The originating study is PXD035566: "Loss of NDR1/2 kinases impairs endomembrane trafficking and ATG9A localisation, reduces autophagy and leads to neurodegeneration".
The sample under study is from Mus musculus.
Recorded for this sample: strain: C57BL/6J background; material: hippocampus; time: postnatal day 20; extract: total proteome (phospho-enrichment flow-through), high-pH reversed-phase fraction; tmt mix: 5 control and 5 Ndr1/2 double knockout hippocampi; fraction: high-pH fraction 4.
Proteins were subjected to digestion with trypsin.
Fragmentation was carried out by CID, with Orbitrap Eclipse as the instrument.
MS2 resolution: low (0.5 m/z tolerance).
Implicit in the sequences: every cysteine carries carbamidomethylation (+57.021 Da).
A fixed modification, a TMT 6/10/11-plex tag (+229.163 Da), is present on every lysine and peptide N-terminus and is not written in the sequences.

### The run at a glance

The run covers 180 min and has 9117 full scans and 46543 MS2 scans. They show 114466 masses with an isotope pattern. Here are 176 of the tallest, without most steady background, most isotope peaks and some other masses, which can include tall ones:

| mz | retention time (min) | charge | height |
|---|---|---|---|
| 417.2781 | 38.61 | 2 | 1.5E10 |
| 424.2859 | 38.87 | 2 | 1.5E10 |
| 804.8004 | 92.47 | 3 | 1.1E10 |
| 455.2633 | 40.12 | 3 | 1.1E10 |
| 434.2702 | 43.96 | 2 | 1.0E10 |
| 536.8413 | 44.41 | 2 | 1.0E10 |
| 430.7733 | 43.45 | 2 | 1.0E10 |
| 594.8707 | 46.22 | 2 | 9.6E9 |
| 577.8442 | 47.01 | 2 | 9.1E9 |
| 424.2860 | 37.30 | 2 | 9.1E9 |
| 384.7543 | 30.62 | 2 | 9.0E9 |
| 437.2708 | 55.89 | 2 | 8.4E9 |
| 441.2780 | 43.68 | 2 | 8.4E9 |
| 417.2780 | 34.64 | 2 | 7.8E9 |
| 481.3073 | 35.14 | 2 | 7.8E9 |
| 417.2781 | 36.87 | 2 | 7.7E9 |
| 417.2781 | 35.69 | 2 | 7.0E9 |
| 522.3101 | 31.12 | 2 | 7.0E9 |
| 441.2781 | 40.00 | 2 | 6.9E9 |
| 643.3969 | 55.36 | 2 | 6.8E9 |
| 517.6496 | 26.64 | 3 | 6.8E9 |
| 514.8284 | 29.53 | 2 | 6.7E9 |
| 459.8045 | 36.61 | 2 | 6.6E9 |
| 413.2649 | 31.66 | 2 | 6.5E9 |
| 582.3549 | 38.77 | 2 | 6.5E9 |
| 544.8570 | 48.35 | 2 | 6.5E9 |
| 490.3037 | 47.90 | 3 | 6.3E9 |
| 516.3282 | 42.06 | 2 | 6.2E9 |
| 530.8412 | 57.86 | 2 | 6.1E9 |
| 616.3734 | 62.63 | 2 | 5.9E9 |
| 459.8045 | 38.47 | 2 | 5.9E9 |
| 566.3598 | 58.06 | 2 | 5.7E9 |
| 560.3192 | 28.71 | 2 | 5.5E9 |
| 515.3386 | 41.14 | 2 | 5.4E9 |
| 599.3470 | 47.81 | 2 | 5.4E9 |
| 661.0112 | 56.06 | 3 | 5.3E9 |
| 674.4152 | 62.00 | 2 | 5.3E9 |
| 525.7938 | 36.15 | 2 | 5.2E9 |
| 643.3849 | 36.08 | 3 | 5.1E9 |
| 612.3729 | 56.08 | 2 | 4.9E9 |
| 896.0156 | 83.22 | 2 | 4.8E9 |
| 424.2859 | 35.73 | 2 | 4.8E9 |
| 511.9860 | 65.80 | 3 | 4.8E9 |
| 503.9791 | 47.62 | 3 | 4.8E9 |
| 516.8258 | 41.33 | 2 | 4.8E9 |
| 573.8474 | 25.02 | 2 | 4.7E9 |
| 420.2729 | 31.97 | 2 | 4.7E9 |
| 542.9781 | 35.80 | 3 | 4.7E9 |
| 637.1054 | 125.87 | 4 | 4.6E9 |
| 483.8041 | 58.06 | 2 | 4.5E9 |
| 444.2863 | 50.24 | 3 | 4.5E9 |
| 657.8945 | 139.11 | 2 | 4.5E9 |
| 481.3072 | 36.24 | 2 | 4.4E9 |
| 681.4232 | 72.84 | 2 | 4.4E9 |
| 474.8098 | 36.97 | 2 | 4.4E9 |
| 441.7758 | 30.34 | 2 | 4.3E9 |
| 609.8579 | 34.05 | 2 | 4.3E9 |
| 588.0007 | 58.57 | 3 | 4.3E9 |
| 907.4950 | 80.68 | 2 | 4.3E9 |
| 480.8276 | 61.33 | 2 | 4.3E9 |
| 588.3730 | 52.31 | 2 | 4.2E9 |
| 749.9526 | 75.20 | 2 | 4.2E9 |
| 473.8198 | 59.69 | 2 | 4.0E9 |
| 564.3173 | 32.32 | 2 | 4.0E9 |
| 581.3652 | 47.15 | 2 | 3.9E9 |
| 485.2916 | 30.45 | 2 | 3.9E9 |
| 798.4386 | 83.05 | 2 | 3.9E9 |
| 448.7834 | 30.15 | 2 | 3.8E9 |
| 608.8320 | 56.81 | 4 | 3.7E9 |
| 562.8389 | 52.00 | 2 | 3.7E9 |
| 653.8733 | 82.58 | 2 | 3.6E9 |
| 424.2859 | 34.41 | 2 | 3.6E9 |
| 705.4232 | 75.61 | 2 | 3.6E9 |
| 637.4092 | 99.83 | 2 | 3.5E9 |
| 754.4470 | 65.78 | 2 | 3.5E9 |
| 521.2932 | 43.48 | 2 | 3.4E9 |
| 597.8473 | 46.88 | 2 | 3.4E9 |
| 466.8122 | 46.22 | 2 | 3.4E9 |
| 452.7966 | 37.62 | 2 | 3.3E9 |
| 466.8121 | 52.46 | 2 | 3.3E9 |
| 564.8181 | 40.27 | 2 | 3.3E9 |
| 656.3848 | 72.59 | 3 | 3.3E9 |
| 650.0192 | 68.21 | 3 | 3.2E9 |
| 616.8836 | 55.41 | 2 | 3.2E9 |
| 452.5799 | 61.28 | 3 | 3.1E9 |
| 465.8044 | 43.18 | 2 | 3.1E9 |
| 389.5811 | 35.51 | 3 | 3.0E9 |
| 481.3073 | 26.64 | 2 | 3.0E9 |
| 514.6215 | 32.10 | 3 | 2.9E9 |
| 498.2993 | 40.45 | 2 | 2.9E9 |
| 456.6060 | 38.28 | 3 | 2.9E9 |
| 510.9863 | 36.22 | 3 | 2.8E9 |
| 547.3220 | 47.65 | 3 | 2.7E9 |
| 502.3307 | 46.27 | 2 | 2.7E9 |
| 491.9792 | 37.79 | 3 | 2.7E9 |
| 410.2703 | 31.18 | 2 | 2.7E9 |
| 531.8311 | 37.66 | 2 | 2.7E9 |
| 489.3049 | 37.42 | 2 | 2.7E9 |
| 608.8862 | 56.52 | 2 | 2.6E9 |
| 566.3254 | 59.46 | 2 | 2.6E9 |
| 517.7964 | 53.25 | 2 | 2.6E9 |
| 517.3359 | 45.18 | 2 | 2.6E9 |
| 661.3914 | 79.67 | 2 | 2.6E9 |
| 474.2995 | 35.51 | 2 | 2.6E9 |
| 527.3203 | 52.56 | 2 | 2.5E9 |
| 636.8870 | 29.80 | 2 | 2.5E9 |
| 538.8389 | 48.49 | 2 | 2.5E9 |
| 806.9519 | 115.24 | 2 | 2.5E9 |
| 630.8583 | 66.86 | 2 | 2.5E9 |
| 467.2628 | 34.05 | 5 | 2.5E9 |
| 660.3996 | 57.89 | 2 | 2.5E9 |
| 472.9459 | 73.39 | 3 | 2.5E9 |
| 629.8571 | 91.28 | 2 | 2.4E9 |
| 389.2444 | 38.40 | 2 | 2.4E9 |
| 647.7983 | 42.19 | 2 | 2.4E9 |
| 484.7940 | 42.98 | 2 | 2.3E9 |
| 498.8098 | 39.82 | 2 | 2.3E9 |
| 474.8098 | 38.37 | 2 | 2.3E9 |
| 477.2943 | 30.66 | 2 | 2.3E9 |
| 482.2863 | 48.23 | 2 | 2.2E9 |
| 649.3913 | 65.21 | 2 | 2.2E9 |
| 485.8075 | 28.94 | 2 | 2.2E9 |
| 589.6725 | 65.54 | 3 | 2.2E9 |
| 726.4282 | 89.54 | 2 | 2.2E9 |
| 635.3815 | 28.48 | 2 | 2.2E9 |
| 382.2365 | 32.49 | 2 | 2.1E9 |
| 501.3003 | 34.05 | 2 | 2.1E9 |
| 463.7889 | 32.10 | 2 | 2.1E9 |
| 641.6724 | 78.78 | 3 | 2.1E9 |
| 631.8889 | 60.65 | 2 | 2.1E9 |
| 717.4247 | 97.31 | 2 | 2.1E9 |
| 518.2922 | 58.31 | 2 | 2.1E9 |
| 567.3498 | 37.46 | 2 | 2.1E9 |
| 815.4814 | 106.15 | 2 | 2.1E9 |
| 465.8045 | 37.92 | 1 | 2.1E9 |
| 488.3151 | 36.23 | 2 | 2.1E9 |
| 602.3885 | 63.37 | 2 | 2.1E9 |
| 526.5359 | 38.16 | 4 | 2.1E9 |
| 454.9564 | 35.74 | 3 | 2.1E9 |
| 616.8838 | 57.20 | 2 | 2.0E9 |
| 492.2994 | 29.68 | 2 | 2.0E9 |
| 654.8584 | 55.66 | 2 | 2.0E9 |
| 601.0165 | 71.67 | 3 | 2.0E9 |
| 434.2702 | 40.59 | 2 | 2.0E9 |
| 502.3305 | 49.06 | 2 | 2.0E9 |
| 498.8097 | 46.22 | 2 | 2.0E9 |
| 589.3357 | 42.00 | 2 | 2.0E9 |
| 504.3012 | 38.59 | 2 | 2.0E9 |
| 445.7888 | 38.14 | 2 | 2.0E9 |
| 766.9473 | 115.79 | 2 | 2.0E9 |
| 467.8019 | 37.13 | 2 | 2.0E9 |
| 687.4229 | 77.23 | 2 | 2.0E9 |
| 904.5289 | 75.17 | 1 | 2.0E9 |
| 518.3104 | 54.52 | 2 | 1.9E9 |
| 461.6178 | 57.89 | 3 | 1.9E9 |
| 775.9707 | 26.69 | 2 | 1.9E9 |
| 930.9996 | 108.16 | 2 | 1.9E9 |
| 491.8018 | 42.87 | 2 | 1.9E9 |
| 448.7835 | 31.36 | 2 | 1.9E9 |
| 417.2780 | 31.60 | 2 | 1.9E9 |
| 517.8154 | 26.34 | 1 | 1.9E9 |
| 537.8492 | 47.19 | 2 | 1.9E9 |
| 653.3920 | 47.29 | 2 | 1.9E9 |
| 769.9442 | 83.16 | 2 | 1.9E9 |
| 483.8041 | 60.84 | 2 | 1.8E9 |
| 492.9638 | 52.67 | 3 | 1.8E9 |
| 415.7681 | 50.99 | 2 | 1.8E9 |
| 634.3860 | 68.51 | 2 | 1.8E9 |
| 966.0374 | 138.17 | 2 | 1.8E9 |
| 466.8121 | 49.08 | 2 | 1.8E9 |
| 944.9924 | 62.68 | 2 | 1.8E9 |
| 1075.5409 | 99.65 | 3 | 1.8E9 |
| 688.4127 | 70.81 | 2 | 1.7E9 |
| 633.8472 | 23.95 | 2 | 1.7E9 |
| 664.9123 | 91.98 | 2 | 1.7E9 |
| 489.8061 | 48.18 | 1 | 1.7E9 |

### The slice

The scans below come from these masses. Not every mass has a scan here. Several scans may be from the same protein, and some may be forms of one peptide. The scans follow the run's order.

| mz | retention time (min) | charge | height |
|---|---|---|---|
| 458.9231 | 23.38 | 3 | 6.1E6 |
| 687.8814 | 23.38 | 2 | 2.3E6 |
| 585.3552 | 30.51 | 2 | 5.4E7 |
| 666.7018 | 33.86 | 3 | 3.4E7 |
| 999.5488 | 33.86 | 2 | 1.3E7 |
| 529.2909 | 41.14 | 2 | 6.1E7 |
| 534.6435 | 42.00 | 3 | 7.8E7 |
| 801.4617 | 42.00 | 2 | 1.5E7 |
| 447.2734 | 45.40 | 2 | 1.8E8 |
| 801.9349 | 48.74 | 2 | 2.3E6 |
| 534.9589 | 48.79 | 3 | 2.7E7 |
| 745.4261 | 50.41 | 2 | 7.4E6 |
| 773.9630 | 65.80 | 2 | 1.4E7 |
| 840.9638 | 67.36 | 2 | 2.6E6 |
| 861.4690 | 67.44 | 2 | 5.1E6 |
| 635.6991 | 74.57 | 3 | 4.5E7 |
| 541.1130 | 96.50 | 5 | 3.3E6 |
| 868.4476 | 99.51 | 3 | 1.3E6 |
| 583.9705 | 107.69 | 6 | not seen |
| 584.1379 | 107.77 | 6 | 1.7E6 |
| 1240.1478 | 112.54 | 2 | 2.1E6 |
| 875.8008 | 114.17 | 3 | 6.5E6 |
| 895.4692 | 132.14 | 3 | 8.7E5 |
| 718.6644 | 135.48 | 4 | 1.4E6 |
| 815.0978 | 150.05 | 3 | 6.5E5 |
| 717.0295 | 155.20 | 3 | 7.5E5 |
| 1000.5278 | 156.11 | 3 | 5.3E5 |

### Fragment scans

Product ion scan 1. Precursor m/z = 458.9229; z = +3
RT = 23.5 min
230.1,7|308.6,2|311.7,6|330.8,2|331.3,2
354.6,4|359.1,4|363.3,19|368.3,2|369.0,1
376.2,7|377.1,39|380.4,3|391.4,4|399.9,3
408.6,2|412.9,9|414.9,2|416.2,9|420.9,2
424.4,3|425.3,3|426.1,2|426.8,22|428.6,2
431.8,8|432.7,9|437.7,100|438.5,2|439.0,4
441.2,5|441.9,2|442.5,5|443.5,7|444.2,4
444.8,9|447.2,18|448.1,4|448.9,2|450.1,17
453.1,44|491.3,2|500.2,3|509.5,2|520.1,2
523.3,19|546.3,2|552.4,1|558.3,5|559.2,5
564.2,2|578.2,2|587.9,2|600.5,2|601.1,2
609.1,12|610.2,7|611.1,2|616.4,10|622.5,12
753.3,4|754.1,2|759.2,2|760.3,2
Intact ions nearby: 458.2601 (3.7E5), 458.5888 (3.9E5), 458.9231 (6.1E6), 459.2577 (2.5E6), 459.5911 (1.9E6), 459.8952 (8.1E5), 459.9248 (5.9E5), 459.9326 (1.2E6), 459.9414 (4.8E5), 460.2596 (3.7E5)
Sequence: TNNGHVM[+15.9949]K
Assignment confidence: very high, 99%
From: Inactive dipeptidyl peptidase 10 (Dpp10, Q6NXK7)
Ions assigned:
376.2  y1
377.1  b5++
380.4  y4++
426.8  b6++
453.1  precursor-H2O+++
523.3  y2
616.4  b4
622.5  y3
753.3  b5

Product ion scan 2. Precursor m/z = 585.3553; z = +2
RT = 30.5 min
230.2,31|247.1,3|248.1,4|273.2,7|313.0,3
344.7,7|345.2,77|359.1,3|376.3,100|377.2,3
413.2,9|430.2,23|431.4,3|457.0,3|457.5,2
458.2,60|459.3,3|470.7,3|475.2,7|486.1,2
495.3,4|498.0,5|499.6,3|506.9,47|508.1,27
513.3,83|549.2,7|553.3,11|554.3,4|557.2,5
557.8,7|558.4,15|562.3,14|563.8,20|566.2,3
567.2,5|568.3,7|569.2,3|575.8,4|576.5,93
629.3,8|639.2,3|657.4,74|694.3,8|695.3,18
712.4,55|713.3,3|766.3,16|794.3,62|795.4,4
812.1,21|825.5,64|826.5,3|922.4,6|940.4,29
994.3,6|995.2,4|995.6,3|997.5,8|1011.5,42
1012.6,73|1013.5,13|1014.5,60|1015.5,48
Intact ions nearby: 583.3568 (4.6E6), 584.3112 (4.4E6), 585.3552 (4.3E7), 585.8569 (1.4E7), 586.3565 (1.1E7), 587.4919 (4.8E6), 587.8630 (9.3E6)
Sequence: DIAAGHK
Assignment confidence: moderate, 80%
Also possible: none of these (very low, 20%)
From: Neurogenic locus notch homolog protein 3 (Notch3, Q61982), if the peptide is right
Ions assigned:
345.2  b1
376.3  y1
377.2  y1 13C
413.2  y6++
430.2  a2
458.2  b2
459.3  b2 13C
495.3  y2-H2O
513.3  y2
553.3  y3-NH3
554.3  y3-NH3 13C
576.5  precursor-H2O++
629.3  a5
657.4  b5
694.3  y5-H2O
695.3  y5-NH3
712.4  y5
713.3  y5 13C
794.3  b6
795.4  b6 13C
825.5  y6
826.5  y6 13C

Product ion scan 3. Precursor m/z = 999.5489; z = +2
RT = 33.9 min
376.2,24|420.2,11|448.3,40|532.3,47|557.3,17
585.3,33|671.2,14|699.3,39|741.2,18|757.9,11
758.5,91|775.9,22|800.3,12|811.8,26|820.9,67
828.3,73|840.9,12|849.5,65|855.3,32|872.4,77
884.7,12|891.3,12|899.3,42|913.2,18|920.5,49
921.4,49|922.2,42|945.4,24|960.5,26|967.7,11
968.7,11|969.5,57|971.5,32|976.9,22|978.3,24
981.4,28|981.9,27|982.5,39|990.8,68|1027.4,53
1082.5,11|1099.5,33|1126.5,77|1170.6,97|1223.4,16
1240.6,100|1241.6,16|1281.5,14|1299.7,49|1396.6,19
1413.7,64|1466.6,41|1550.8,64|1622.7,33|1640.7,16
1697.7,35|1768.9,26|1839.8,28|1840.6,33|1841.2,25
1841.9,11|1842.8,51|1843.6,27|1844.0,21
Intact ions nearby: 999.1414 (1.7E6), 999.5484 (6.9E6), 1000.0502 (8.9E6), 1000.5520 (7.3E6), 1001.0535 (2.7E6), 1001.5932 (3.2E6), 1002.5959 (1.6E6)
Sequence: AFHNEAQVNPERK
Assignment confidence: very high, 99%
From: T-complex protein 1 subunit alpha (Tcp1, P11983)
Ions assigned:
376.2  y1
420.2  a2
448.3  b2
532.3  y2
557.3  a3
585.3  b3
671.2  a4
699.3  b4
758.5  y4
775.9  y11++
800.3  a5
811.8  b12++
828.3  b5
849.5  y12++
872.4  y5
899.3  b6
971.5  y6
990.8  precursor-H2O++
1027.4  b7
1082.5  y7-NH3
1099.5  y7
1126.5  b8
1170.6  y8
1240.6  b9
1241.6  b9 13C
1299.7  y9
1396.6  y10-NH3
1413.7  y10
1466.6  b11
1550.8  y11
1622.7  b12
1697.7  y12

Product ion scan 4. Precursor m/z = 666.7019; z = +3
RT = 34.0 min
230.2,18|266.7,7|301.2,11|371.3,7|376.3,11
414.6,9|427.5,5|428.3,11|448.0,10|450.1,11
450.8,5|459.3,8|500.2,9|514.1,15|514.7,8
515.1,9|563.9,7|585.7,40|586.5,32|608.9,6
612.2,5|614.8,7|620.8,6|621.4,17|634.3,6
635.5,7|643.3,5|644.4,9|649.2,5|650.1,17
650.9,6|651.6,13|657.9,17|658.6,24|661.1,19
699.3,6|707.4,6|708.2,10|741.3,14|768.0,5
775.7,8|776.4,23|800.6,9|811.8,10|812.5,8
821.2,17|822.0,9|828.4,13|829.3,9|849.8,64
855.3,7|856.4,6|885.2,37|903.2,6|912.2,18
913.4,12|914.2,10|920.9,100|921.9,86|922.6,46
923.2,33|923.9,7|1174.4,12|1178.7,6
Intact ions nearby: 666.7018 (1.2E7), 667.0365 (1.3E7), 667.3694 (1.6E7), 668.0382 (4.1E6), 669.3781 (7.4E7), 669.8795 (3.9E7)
Same neutral mass as scan 3, in a different charge state and at about the same time. Shared peaks include scan 3's b4, b5, b12++, y1 and y12++.
Sequence: AFHNEAQVNPERK
Assignment confidence: very high, 99%
From: T-complex protein 1 subunit alpha (Tcp1, P11983)
Ions assigned:
266.7  y2++
301.2  b1
376.3  y1
414.6  b5++
450.1  b6++
514.1  b7++
563.9  b8++
585.7  y8++
620.8  b9++
643.3  y3-H2O
644.4  y3-NH3
699.3  b4
707.4  y10++
776.4  y11++
811.8  b12++
828.4  b5
849.8  y12++

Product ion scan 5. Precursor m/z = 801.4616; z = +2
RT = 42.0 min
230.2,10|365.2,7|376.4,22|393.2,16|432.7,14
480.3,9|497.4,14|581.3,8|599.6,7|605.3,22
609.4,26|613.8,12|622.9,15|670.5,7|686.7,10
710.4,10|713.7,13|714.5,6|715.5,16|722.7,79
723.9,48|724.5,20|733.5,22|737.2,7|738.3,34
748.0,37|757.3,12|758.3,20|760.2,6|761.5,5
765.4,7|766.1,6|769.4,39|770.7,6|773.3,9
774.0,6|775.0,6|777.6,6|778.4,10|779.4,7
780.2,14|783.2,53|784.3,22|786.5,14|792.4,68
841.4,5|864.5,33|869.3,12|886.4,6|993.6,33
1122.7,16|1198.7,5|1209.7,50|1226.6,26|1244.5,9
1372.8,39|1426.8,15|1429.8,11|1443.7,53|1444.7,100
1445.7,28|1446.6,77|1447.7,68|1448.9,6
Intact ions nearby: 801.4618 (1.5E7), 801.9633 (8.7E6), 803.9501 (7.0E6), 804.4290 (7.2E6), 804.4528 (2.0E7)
Sequence: YSEEMKK
Assignment confidence: very high, 99%
From: Transcriptional activator protein Pur-alpha (Pura, P42669)
Ions assigned:
365.2  a1
376.4  y1
393.2  b1
480.3  b2
497.4  y4++
581.3  a3
609.4  b3
613.8  b6++
715.5  y2-H2O
733.5  y2
738.3  b4
792.4  precursor-H2O++
841.4  a5
864.5  y3
869.3  b5
993.6  y4
1122.7  y5
1198.7  a6
1209.7  y6
1226.6  b6

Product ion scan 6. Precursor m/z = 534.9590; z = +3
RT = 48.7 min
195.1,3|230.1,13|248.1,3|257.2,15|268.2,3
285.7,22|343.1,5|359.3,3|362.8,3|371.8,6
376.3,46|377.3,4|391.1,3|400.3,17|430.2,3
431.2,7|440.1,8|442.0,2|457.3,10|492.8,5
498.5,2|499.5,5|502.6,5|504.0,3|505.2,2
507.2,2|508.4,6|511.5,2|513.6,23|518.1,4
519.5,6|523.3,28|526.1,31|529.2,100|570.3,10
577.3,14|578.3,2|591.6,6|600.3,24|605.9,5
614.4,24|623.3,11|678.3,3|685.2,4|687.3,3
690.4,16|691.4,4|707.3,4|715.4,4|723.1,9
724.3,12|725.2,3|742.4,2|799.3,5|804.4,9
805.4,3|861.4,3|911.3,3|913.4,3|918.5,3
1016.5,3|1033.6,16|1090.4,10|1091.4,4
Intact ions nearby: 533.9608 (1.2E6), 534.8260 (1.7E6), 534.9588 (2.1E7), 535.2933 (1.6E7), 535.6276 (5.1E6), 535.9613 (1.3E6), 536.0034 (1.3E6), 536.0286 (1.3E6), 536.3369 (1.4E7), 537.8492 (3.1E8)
Sequence: EAFLNGGDGHK
Assignment confidence: very high, 99%
From: Cell adhesion molecule 4 (Cadm4, Q8R464)
Ions assigned:
257.2  y2++
285.7  y3++
371.8  y5++
376.3  y1
377.3  y1 13C
400.3  y6++
430.2  b2
431.2  b6++
457.3  y7++
513.6  y8++
529.2  precursor-H2O+++
570.3  y3
577.3  b3
614.4  b10++
623.3  y10++
690.4  b4
691.4  b4 13C
742.4  y5
804.4  b5
805.4  b5 13C
861.4  b6
913.4  y7
918.5  b7
1016.5  b8-NH3
1033.6  b8
1090.4  b9
1091.4  b9 13C

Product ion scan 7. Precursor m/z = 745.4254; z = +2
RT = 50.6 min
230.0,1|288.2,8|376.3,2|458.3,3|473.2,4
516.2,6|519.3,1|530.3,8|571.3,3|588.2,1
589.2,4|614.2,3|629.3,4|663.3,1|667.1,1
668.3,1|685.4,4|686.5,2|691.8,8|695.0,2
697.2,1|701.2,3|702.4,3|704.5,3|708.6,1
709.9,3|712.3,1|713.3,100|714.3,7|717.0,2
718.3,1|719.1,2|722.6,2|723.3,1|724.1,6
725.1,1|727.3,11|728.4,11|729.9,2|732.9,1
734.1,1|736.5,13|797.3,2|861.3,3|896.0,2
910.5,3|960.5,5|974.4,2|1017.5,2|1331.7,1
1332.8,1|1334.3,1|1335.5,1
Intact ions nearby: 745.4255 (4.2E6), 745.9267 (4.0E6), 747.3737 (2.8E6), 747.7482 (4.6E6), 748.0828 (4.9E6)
Sequence: GGGDM[+15.9949]VVVGPK
Assignment confidence: very high, 99%
From: Tudor and KH domain-containing protein (Tdrkh, Q80VL1)
Ions assigned:
473.2  y2
516.2  b4
530.3  y3
629.3  y4
663.3  b5
728.4  y5
736.5  precursor-H2O++
861.3  b7
960.5  b8
1017.5  b9

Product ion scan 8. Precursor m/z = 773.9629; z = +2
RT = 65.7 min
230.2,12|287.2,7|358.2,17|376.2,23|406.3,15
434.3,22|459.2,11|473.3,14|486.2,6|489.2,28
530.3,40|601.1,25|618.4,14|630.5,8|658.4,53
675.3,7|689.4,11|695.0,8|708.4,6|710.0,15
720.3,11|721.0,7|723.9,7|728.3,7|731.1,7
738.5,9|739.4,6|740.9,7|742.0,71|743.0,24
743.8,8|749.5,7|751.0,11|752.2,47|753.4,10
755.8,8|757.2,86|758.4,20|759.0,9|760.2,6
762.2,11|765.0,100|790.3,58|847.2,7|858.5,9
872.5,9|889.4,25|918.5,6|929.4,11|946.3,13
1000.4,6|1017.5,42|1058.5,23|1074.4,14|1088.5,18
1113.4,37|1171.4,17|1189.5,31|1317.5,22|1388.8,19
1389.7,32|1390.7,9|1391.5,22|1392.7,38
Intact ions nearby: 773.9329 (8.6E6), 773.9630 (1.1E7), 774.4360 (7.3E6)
Sequence: QTAQISAELK
Assignment confidence: very high, 99%
From: Oxidoreductase NAD-binding domain-containing protein 1 (Oxnad1, Q8VE38)
Ions assigned:
358.2  b1 or y1-H2O
376.2  y1
459.2  b2
489.2  y2
530.3  b3
618.4  y3
630.5  a4
658.4  b4
689.4  y4
765.0  precursor-H2O++
858.5  b6
872.5  y6-NH3
889.4  y6
929.4  b7
1000.4  y7-NH3
1017.5  y7
1058.5  b8
1088.5  y8
1171.4  b9
1189.5  y9

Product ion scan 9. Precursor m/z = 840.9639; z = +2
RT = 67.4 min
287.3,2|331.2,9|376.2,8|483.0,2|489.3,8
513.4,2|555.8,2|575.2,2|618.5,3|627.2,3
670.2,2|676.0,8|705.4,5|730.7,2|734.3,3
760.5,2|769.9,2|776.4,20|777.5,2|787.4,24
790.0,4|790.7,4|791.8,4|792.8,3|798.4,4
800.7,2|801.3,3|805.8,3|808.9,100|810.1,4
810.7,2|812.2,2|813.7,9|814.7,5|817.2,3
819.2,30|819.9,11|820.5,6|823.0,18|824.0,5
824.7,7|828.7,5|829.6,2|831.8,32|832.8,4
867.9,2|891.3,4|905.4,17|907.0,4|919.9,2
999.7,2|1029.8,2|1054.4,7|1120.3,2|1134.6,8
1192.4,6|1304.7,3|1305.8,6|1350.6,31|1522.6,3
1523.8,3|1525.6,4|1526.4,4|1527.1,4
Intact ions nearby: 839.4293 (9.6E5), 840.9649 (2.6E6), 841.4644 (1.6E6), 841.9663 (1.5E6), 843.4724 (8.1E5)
Sequence: TPAQYDASELK
Assignment confidence: very high, 99%
From: Annexin A2 (Anxa2, P07356)
Ions assigned:
331.2  b1
376.2  y1
489.3  y2
676.0  y10++
705.4  y4
776.4  y5
777.5  y5 13C
831.8  precursor-H2O++
905.4  b6
1192.4  b9
1350.6  y10

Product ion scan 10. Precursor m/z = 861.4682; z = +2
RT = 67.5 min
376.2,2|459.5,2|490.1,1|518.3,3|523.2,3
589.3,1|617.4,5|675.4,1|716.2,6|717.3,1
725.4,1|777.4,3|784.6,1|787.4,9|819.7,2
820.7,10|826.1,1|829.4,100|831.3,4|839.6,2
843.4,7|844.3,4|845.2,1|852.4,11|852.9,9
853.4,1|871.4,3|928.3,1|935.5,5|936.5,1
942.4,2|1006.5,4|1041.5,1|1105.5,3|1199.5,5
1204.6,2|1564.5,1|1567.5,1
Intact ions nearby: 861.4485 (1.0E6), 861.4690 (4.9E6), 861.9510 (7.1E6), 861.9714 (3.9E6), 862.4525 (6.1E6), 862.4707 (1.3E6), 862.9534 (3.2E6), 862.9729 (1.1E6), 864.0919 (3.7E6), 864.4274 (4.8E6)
Sequence: CGAVVAPISDM[+15.9949]K
Assignment confidence: very high, 99%
From: Inactive dipeptidyl peptidase 10 (Dpp10, Q6NXK7)
Ions assigned:
376.2  y1
518.3  b3
523.2  y2
617.4  b4
716.2  b5
717.3  b5 13C
787.4  b6
852.4  precursor-H2O++
935.5  y6
936.5  y6 13C
1006.5  y7
1105.5  y8
1199.5  b10

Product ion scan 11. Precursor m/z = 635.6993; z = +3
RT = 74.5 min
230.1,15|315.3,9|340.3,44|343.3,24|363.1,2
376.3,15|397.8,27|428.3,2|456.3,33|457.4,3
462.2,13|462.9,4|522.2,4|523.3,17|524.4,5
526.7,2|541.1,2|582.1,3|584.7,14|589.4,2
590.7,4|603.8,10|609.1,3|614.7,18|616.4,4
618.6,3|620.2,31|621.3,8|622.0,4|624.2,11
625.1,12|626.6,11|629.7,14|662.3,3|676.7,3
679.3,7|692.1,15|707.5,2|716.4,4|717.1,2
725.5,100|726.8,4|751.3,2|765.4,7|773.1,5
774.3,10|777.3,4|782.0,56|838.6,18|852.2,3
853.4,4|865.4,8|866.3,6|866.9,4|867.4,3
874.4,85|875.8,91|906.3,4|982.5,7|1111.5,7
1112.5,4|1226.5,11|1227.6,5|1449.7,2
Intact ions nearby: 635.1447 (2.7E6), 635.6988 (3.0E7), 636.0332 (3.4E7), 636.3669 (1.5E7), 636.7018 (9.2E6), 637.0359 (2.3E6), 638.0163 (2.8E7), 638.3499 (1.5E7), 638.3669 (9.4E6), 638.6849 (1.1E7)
Sequence: IIPATQEEDRFK
Assignment confidence: very high, 99%
From: MAGUK p55 subfamily member 3 (Mpp3, O88910)
Ions assigned:
315.3  a1
340.3  y3++
343.3  b1
376.3  y1
397.8  y4++
456.3  b2
457.4  b2 13C
462.2  y5++
523.3  y2
524.4  y2 13C
526.7  y6++
590.7  y7++
624.2  b4
629.7  precursor-H2O+++
662.3  y3-NH3
679.3  y3
692.1  b10++
707.5  b5-H2O
725.5  y10++ or b5
765.4  b11++
782.0  y11++
853.4  b6
982.5  b7
1111.5  b8
1112.5  b8 13C
1226.5  b9
1227.6  b9 13C
1449.7  y10

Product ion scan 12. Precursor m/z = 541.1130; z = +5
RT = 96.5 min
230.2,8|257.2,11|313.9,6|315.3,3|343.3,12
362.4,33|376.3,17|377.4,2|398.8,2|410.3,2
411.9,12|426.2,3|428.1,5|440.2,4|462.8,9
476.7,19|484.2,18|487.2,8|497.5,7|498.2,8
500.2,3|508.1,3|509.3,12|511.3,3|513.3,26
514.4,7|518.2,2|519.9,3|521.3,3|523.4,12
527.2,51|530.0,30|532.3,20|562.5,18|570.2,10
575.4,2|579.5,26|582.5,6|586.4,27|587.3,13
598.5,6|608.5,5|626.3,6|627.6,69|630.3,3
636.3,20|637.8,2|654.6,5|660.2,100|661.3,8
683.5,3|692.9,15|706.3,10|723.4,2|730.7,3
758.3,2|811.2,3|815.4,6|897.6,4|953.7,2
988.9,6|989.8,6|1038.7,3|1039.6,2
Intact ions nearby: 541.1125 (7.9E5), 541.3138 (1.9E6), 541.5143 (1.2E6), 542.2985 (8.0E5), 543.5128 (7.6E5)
Sequence: SGLVHVGDELREVN[+0.9840]GIAVLHK
Assignment confidence: high, 90%
From: MAGUK p55 subfamily member 3 (Mpp3, O88910)
Ions assigned:
257.2  y2++
362.4  b5++
376.3  y1
377.4  y1 13C
411.9  b6++
484.2  y7++
487.2  b3
498.2  b8++
513.3  y2
514.4  y2 13C
527.2  y12+++
562.5  b9++
570.2  y13+++
579.5  b14+++
586.4  b4
587.3  b4 13C
626.3  y3
627.6  y15+++
636.3  b16+++
692.9  b18+++
706.3  y17+++
723.4  b5
953.7  b16++
1038.7  b18++

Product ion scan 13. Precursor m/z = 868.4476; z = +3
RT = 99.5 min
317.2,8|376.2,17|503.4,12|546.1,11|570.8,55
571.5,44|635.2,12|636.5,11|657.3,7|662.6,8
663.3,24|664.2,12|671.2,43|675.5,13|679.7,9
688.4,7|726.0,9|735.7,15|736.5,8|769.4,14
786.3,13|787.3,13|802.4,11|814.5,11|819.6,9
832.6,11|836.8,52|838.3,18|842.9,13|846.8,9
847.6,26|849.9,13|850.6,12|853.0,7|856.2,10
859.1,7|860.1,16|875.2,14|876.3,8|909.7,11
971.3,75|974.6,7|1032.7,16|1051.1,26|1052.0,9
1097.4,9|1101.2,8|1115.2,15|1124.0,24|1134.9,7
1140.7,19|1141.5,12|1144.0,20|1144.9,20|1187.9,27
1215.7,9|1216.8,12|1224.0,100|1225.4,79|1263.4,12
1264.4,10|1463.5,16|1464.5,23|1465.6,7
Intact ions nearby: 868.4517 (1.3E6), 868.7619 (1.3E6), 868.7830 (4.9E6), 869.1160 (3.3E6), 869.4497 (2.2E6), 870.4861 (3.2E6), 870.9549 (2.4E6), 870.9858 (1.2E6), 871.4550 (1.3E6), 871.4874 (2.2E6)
Sequence: SWCPDCVEAEPVIREGLK
Assignment confidence: very high, 99%
From: Thioredoxin domain-containing protein 17 (Txndc17, Q9CQM5)
Ions assigned:
317.2  b1
376.2  y1
570.8  y8++
635.2  a3 or y9++
657.3  y4-H2O
663.3  b3
664.2  b3 13C
671.2  y10++
675.5  y4
735.7  y11++
814.5  y5-NH3
875.2  b5
876.3  b5 13C
971.3  y15++
1051.1  y16++
1134.9  y17-H2O++
1140.7  y8
1141.5  y8 13C
1144.0  y17++
1263.4  b8
1264.4  b8 13C
1463.5  b10

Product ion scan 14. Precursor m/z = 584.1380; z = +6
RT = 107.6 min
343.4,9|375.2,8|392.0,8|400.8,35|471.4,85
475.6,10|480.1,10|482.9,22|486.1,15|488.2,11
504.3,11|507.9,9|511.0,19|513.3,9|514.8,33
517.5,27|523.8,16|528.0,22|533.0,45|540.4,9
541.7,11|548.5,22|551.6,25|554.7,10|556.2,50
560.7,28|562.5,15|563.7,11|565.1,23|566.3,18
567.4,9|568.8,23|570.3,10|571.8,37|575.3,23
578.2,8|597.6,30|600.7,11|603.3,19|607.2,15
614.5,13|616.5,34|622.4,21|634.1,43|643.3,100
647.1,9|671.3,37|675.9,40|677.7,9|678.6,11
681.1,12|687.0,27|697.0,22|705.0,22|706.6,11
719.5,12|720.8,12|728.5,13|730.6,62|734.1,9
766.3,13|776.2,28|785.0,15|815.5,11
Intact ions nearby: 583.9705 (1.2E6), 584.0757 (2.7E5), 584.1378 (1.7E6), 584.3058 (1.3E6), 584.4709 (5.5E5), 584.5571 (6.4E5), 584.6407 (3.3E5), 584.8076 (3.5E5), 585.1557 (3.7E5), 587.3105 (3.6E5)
Sequence: RVEELGDLAQAHIQHLSEAAGEDDHFLIR selected as M+1
Assignment confidence: moderate, 70%
Also possible: none of these (very low, 30%)
From: RAB7A-interacting MON1-CCZ1 complex subunit 1 (Rimoc1, Q8BR90), if the peptide is right
Ions assigned:
400.8  y6++
514.8  b7++
548.5  y4
614.5  b3
643.3  b15+++
671.3  b10++
706.6  b11++
730.6  y13++

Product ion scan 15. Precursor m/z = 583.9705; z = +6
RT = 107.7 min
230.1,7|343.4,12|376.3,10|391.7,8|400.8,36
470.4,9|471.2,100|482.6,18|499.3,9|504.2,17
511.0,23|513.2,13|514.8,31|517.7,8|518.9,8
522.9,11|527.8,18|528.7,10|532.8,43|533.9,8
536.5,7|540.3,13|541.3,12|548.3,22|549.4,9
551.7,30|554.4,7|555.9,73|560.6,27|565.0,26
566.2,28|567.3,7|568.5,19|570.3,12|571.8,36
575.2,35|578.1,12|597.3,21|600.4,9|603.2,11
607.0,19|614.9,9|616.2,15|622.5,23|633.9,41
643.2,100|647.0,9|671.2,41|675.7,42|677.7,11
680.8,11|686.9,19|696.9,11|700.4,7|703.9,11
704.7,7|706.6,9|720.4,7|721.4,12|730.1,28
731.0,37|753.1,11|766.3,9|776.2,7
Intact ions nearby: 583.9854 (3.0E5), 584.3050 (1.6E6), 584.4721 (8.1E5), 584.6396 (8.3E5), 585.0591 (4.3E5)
Sequence: RVEELGDLAQAHIQHLSEAAGEDDHFLIR
Assignment confidence: very high, 98%
From: RAB7A-interacting MON1-CCZ1 complex subunit 1 (Rimoc1, Q8BR90)
Ions assigned:
343.4  y5++
400.8  y6++
514.8  b7++
548.3  y4
549.4  y4 13C
571.8  b8++
597.3  b3-NH3 or b14+++
607.0  b9++
622.5  y11++
643.2  b15+++
671.2  b10++
706.6  b11++

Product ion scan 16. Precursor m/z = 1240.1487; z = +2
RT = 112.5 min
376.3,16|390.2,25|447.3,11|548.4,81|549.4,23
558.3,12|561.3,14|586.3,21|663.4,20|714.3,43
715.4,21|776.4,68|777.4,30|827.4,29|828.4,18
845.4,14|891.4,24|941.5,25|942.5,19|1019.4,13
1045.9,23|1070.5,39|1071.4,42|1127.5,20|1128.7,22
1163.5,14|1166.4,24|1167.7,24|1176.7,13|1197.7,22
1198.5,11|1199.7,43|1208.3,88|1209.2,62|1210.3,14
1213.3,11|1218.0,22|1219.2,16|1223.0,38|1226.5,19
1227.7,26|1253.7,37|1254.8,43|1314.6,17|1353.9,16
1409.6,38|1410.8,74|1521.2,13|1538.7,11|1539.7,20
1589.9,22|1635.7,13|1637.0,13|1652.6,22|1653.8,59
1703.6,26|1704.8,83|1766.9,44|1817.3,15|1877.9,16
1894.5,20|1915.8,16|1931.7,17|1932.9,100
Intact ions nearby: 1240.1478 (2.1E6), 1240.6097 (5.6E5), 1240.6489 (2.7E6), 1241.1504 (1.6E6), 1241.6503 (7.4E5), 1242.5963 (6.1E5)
Sequence: CPVQLNEGVSFQDLDTAK
Assignment confidence: very high, 99%
From: RAB7A-interacting MON1-CCZ1 complex subunit 1 (Rimoc1, Q8BR90)
Ions assigned:
376.3  y1
390.2  b1
447.3  y2
548.4  y3
549.4  y3 13C
558.3  a3
586.3  b3
663.4  y4
714.3  b4
715.4  b4 13C
776.4  y5
777.4  y5 13C
827.4  b5
828.4  b5 13C
891.4  y6
941.5  b6
942.5  b6 13C
1019.4  y7
1070.5  b7
1127.5  b8
1226.5  b9
1253.7  y9
1409.6  y11
1538.7  y12
1635.7  y13-NH3
1652.6  y13
1703.6  b13

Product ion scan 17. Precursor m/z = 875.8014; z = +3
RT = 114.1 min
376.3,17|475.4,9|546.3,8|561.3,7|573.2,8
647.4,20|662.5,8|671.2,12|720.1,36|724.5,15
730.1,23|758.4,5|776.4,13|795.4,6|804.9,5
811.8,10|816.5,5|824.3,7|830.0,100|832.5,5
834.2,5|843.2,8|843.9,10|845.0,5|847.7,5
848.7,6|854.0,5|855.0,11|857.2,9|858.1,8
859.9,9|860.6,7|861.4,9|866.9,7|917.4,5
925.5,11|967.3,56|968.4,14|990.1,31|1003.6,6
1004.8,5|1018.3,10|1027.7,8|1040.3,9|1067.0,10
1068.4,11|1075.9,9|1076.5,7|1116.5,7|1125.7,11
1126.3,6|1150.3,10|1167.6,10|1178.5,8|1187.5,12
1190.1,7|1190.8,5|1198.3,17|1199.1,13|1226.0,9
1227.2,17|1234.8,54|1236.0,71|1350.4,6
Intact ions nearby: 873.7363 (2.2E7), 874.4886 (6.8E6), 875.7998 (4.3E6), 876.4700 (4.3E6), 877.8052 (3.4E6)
Sequence: PYTNFDAERDALNIETAVK
Assignment confidence: very high, 99%
From: Annexin A2 (Anxa2, P07356)
Ions assigned:
376.3  y1
475.4  y2
546.3  y3
573.2  b3-H2O
647.4  y4
662.5  b9++
720.1  b10++
730.1  y11++
758.4  y5-H2O
776.4  y5
811.8  b12++
830.0  y13++
859.9  b13-H2O++
925.5  b14++
967.3  b6
968.4  b6 13C
990.1  b15++
1003.6  y7
1018.3  y16++
1040.3  b16++
1067.0  b17-H2O++
1068.4  y17++
1075.9  b17++
1125.7  b18++
1150.3  y18++
1167.6  b8
1187.5  y9

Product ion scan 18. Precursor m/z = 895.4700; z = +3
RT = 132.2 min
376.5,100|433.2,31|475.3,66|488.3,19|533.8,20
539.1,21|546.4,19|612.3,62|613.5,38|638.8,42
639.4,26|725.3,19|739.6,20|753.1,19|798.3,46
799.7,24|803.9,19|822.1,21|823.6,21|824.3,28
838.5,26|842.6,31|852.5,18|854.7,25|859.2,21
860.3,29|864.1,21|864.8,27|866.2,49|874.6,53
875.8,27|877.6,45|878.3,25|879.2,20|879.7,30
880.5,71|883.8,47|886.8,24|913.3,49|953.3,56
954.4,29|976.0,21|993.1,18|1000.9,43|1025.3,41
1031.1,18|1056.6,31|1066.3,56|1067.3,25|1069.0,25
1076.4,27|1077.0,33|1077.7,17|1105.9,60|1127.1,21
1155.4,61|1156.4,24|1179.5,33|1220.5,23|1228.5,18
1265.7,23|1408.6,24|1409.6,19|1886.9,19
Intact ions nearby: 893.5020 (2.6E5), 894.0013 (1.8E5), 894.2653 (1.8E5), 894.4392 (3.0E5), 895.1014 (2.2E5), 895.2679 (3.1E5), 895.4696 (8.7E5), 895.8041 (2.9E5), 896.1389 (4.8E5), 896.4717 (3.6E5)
Sequence: SGTYSVELINDSLYDWHVK
Assignment confidence: very high, 99%
From: Expressed sequence AA414768 (AA414768, A0ABJ3HP67)
Ions assigned:
376.5  y1
475.3  y2
533.8  b8++
612.3  y3
638.8  y8++ or b10-H2O++
725.3  b5
753.1  y10++
798.3  y4
824.3  b6
866.2  y12++
877.6  b14-H2O++
886.8  b14++
913.3  y5
953.3  b7
954.4  b7 13C
1066.3  b8
1067.3  b8 13C
1076.4  y6
1105.9  y16++ or b17++
1155.4  b18++
1179.5  b9
1408.6  b11
1409.6  b11 13C
1886.9  b15

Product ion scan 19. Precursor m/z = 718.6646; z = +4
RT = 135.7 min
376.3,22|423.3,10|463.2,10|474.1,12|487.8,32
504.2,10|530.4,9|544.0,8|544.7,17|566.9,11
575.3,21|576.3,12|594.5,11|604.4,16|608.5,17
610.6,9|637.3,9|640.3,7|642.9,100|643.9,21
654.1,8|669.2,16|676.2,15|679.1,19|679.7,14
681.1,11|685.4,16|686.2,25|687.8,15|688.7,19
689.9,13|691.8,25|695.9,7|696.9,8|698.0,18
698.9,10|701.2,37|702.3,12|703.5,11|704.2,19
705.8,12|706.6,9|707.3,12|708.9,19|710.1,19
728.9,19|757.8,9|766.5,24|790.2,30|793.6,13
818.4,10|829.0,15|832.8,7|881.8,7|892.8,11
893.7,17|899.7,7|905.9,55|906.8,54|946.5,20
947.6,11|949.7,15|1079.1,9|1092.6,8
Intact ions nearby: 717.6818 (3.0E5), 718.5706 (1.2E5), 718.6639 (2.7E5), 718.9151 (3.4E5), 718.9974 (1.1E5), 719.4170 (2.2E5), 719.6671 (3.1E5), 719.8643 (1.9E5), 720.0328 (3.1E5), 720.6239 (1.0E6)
Sequence: KEEELQAALARLDEEIAQK
Assignment confidence: very high, 99%
From: Myosin-11 (Myh11, O08638)
Ions assigned:
376.3  y1
423.3  b3++
487.8  b4++
504.2  y2
575.3  y3
608.5  b6++
642.9  b13+++
688.7  y4 or a2
701.2  y10++
793.6  y12++
829.0  y13++
905.9  b12++
946.5  y6
947.6  y6 13C
949.7  y15++
1092.6  b15++

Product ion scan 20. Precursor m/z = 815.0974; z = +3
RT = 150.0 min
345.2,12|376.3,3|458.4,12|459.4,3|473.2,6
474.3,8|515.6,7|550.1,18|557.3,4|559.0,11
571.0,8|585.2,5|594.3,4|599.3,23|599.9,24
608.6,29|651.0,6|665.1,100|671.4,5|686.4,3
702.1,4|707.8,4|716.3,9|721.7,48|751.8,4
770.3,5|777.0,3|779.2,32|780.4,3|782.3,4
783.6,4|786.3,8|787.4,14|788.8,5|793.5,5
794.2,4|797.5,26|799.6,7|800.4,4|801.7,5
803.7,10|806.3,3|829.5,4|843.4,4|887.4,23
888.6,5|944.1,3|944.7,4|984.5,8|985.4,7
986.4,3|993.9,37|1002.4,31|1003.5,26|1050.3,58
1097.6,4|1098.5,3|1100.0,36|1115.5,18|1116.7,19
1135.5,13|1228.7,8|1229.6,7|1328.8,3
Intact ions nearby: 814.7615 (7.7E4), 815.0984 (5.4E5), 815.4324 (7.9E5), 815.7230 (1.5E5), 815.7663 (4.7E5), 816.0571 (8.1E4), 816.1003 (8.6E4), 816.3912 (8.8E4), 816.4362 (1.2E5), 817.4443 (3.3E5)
Sequence: FHVDWDSVLIDTDNVIVAR
Assignment confidence: very high, 99%
From: Inactive dipeptidyl peptidase 10 (Dpp10, Q6NXK7)
Ions assigned:
345.2  y3
458.4  y4
459.4  y4 13C
557.3  y5
559.0  b7++
585.2  a3
608.6  b8++
665.1  b9++
671.4  y6
707.8  y13++
721.7  b10++
779.2  b11++
786.3  y7
829.5  b12++
887.4  y8
888.6  y8 13C
944.1  b14++
984.5  b15-H2O++ or y9-H2O
993.9  b15++
1002.4  y9
1050.3  b16++
1100.0  b17++
1115.5  y10
1135.5  b18++
1228.7  y11
1229.6  y11 13C

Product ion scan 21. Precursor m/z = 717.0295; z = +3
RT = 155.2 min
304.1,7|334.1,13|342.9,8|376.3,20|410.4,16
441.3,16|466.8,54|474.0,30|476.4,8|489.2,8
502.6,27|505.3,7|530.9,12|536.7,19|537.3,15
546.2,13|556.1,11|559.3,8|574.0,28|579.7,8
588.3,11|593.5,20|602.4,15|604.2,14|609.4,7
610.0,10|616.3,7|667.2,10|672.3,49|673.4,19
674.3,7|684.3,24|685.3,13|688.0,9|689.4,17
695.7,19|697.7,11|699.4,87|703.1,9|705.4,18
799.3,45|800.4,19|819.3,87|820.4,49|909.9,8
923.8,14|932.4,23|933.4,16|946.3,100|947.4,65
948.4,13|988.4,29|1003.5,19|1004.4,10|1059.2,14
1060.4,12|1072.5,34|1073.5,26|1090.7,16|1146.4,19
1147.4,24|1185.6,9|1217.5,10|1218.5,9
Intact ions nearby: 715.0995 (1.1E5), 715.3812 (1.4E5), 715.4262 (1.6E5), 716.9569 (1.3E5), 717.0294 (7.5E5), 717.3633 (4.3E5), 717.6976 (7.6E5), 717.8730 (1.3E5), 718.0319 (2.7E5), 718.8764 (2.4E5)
Sequence: AELEFLASIFDQDHER
Assignment confidence: very high, 99%
From: Expressed sequence AA414768 (AA414768, A0ABJ3HP67)
Ions assigned:
304.1  y2
342.9  y5++
441.3  y3
466.8  b6++
546.2  b8++
556.1  y4
574.0  y14+++ or y9++
602.4  b9++
609.4  y10++
667.2  y5-NH3
672.3  b4
673.4  b4 13C
684.3  y5
685.3  y5 13C
799.3  y6
800.4  y6 13C
819.3  b5
820.4  b5 13C
932.4  b6
933.4  b6 13C
946.3  y7
947.4  y7 13C
988.4  b15++
1003.5  b7
1004.4  b7 13C
1072.5  b8-H2O
1073.5  b8-H2O 13C
1146.4  y9
1185.6  b9-H2O
1217.5  y10
1218.5  y10 13C

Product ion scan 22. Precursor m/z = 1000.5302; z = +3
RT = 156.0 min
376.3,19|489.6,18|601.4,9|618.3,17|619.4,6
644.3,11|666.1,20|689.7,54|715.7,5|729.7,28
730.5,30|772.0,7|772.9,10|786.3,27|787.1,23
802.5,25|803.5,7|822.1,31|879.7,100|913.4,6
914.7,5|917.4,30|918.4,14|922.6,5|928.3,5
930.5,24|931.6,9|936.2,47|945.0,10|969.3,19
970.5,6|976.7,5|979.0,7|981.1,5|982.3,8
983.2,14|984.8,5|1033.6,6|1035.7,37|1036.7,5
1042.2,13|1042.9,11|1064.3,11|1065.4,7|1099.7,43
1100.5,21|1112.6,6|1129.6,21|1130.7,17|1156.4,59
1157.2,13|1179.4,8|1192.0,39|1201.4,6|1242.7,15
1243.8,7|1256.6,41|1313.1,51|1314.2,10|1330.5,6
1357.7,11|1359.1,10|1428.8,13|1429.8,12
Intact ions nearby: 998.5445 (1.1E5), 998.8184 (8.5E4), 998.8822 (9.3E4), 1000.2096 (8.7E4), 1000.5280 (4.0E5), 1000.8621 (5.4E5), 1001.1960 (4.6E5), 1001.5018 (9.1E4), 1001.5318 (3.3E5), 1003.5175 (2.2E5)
Sequence: LEGDASDFHEQIADLQAQIAELK
Assignment confidence: very high, 99%
From: Myosin-11 (Myh11, O08638)
Ions assigned:
376.3  y1
489.6  y2
601.4  b9++ or y3-NH3
618.3  y3
619.4  y3 13C
644.3  b4
666.1  b10++
689.7  y4
729.7  b11++
786.3  b12++ or y19+++
802.5  y5 or b6
822.1  b13++
879.7  b14++
913.4  y6-NH3
917.4  b7
918.4  b7 13C
930.5  y6
931.6  y6 13C
936.2  b15++
1035.7  b17++
1042.2  y16++
1064.3  b8
1065.4  b8 13C
1099.7  y17++ or b18++
1112.6  y8-NH3
1129.6  y8
1130.7  y8 13C
1156.4  b19++
1192.0  b20++
1201.4  b9
1242.7  y9
1243.8  y9 13C
1256.6  b21++
1313.1  b22++
1330.5  b10
1357.7  y10
1428.8  y11
1429.8  y11 13C

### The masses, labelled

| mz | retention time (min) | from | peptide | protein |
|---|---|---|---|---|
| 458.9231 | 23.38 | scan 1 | TNNGHVM[+15.9949]K | Dpp10 |
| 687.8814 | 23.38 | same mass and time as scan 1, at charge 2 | TNNGHVM[+15.9949]K | Dpp10 |
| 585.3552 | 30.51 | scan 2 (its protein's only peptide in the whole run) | DIAAGHK (uncertain) | Notch3, if the peptide is right (rests on one peptide) |
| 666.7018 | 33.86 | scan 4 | AFHNEAQVNPERK | Tcp1 |
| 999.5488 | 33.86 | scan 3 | AFHNEAQVNPERK | Tcp1 |
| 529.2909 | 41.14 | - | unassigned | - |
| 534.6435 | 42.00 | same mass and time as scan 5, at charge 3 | YSEEMKK | Pura |
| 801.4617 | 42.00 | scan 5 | YSEEMKK | Pura |
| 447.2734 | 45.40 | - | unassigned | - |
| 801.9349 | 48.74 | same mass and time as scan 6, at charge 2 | EAFLNGGDGHK | Cadm4 |
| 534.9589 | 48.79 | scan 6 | EAFLNGGDGHK | Cadm4 |
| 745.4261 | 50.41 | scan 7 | GGGDM[+15.9949]VVVGPK | Tdrkh |
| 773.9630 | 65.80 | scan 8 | QTAQISAELK | Oxnad1 |
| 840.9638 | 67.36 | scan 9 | TPAQYDASELK | Anxa2 |
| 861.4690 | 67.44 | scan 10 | CGAVVAPISDM[+15.9949]K | Dpp10 |
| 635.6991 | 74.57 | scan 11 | IIPATQEEDRFK | Mpp3 |
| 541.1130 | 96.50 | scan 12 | SGLVHVGDELREVN[+0.9840]GIAVLHK | Mpp3 |
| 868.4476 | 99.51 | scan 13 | SWCPDCVEAEPVIREGLK | Txndc17 |
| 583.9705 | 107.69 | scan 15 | RVEELGDLAQAHIQHLSEAAGEDDHFLIR | Rimoc1 |
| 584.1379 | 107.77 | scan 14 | RVEELGDLAQAHIQHLSEAAGEDDHFLIR selected as M+1 (uncertain) | Rimoc1, if the peptide is right |
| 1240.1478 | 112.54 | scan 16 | CPVQLNEGVSFQDLDTAK | Rimoc1 |
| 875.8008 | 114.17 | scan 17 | PYTNFDAERDALNIETAVK | Anxa2 |
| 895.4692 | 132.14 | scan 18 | SGTYSVELINDSLYDWHVK | Expressed sequence AA414768 (A0ABJ3HP67) |
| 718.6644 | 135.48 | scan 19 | KEEELQAALARLDEEIAQK | Myh11 |
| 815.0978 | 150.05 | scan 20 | FHVDWDSVLIDTDNVIVAR | Dpp10 |
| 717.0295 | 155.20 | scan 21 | AELEFLASIFDQDHER | Expressed sequence AA414768 (A0ABJ3HP67) |
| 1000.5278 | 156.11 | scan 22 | LEGDASDFHEQIADLQAQIAELK | Myh11 |

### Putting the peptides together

- Scans 1, 10 and 20: 3 peptides of Inactive dipeptidyl peptidase 10 (Dpp10, Q6NXK7). These scans cover residues 99-106, 581-599 and 671-682 of its 797 residues.
- Scans 9 and 17: 2 peptides of Annexin A2 (Anxa2, P07356). These scans cover residues 29-47 and 105-115 of its 339 residues.
- Scans 11 and 12: 2 peptides of MAGUK p55 subfamily member 3 (Mpp3, O88910). These scans cover residues 174-194 and 214-225 of its 568 residues.
- Scans 15 and 16: 2 peptides of RAB7A-interacting MON1-CCZ1 complex subunit 1 (Rimoc1, Q8BR90). These scans cover residues 11-39 and 179-196 of its 294 residues. Scan 14 may belong here too.
- Scans 18 and 21: 2 peptides of Expressed sequence AA414768 (AA414768, A0ABJ3HP67). These scans cover residues 7-22 and 236-254 of its 387 residues.
- Scans 19 and 22: 2 peptides of Myosin-11 (Myh11, O08638). These scans cover residues 1060-1082 and 1088-1106 of its 1972 residues.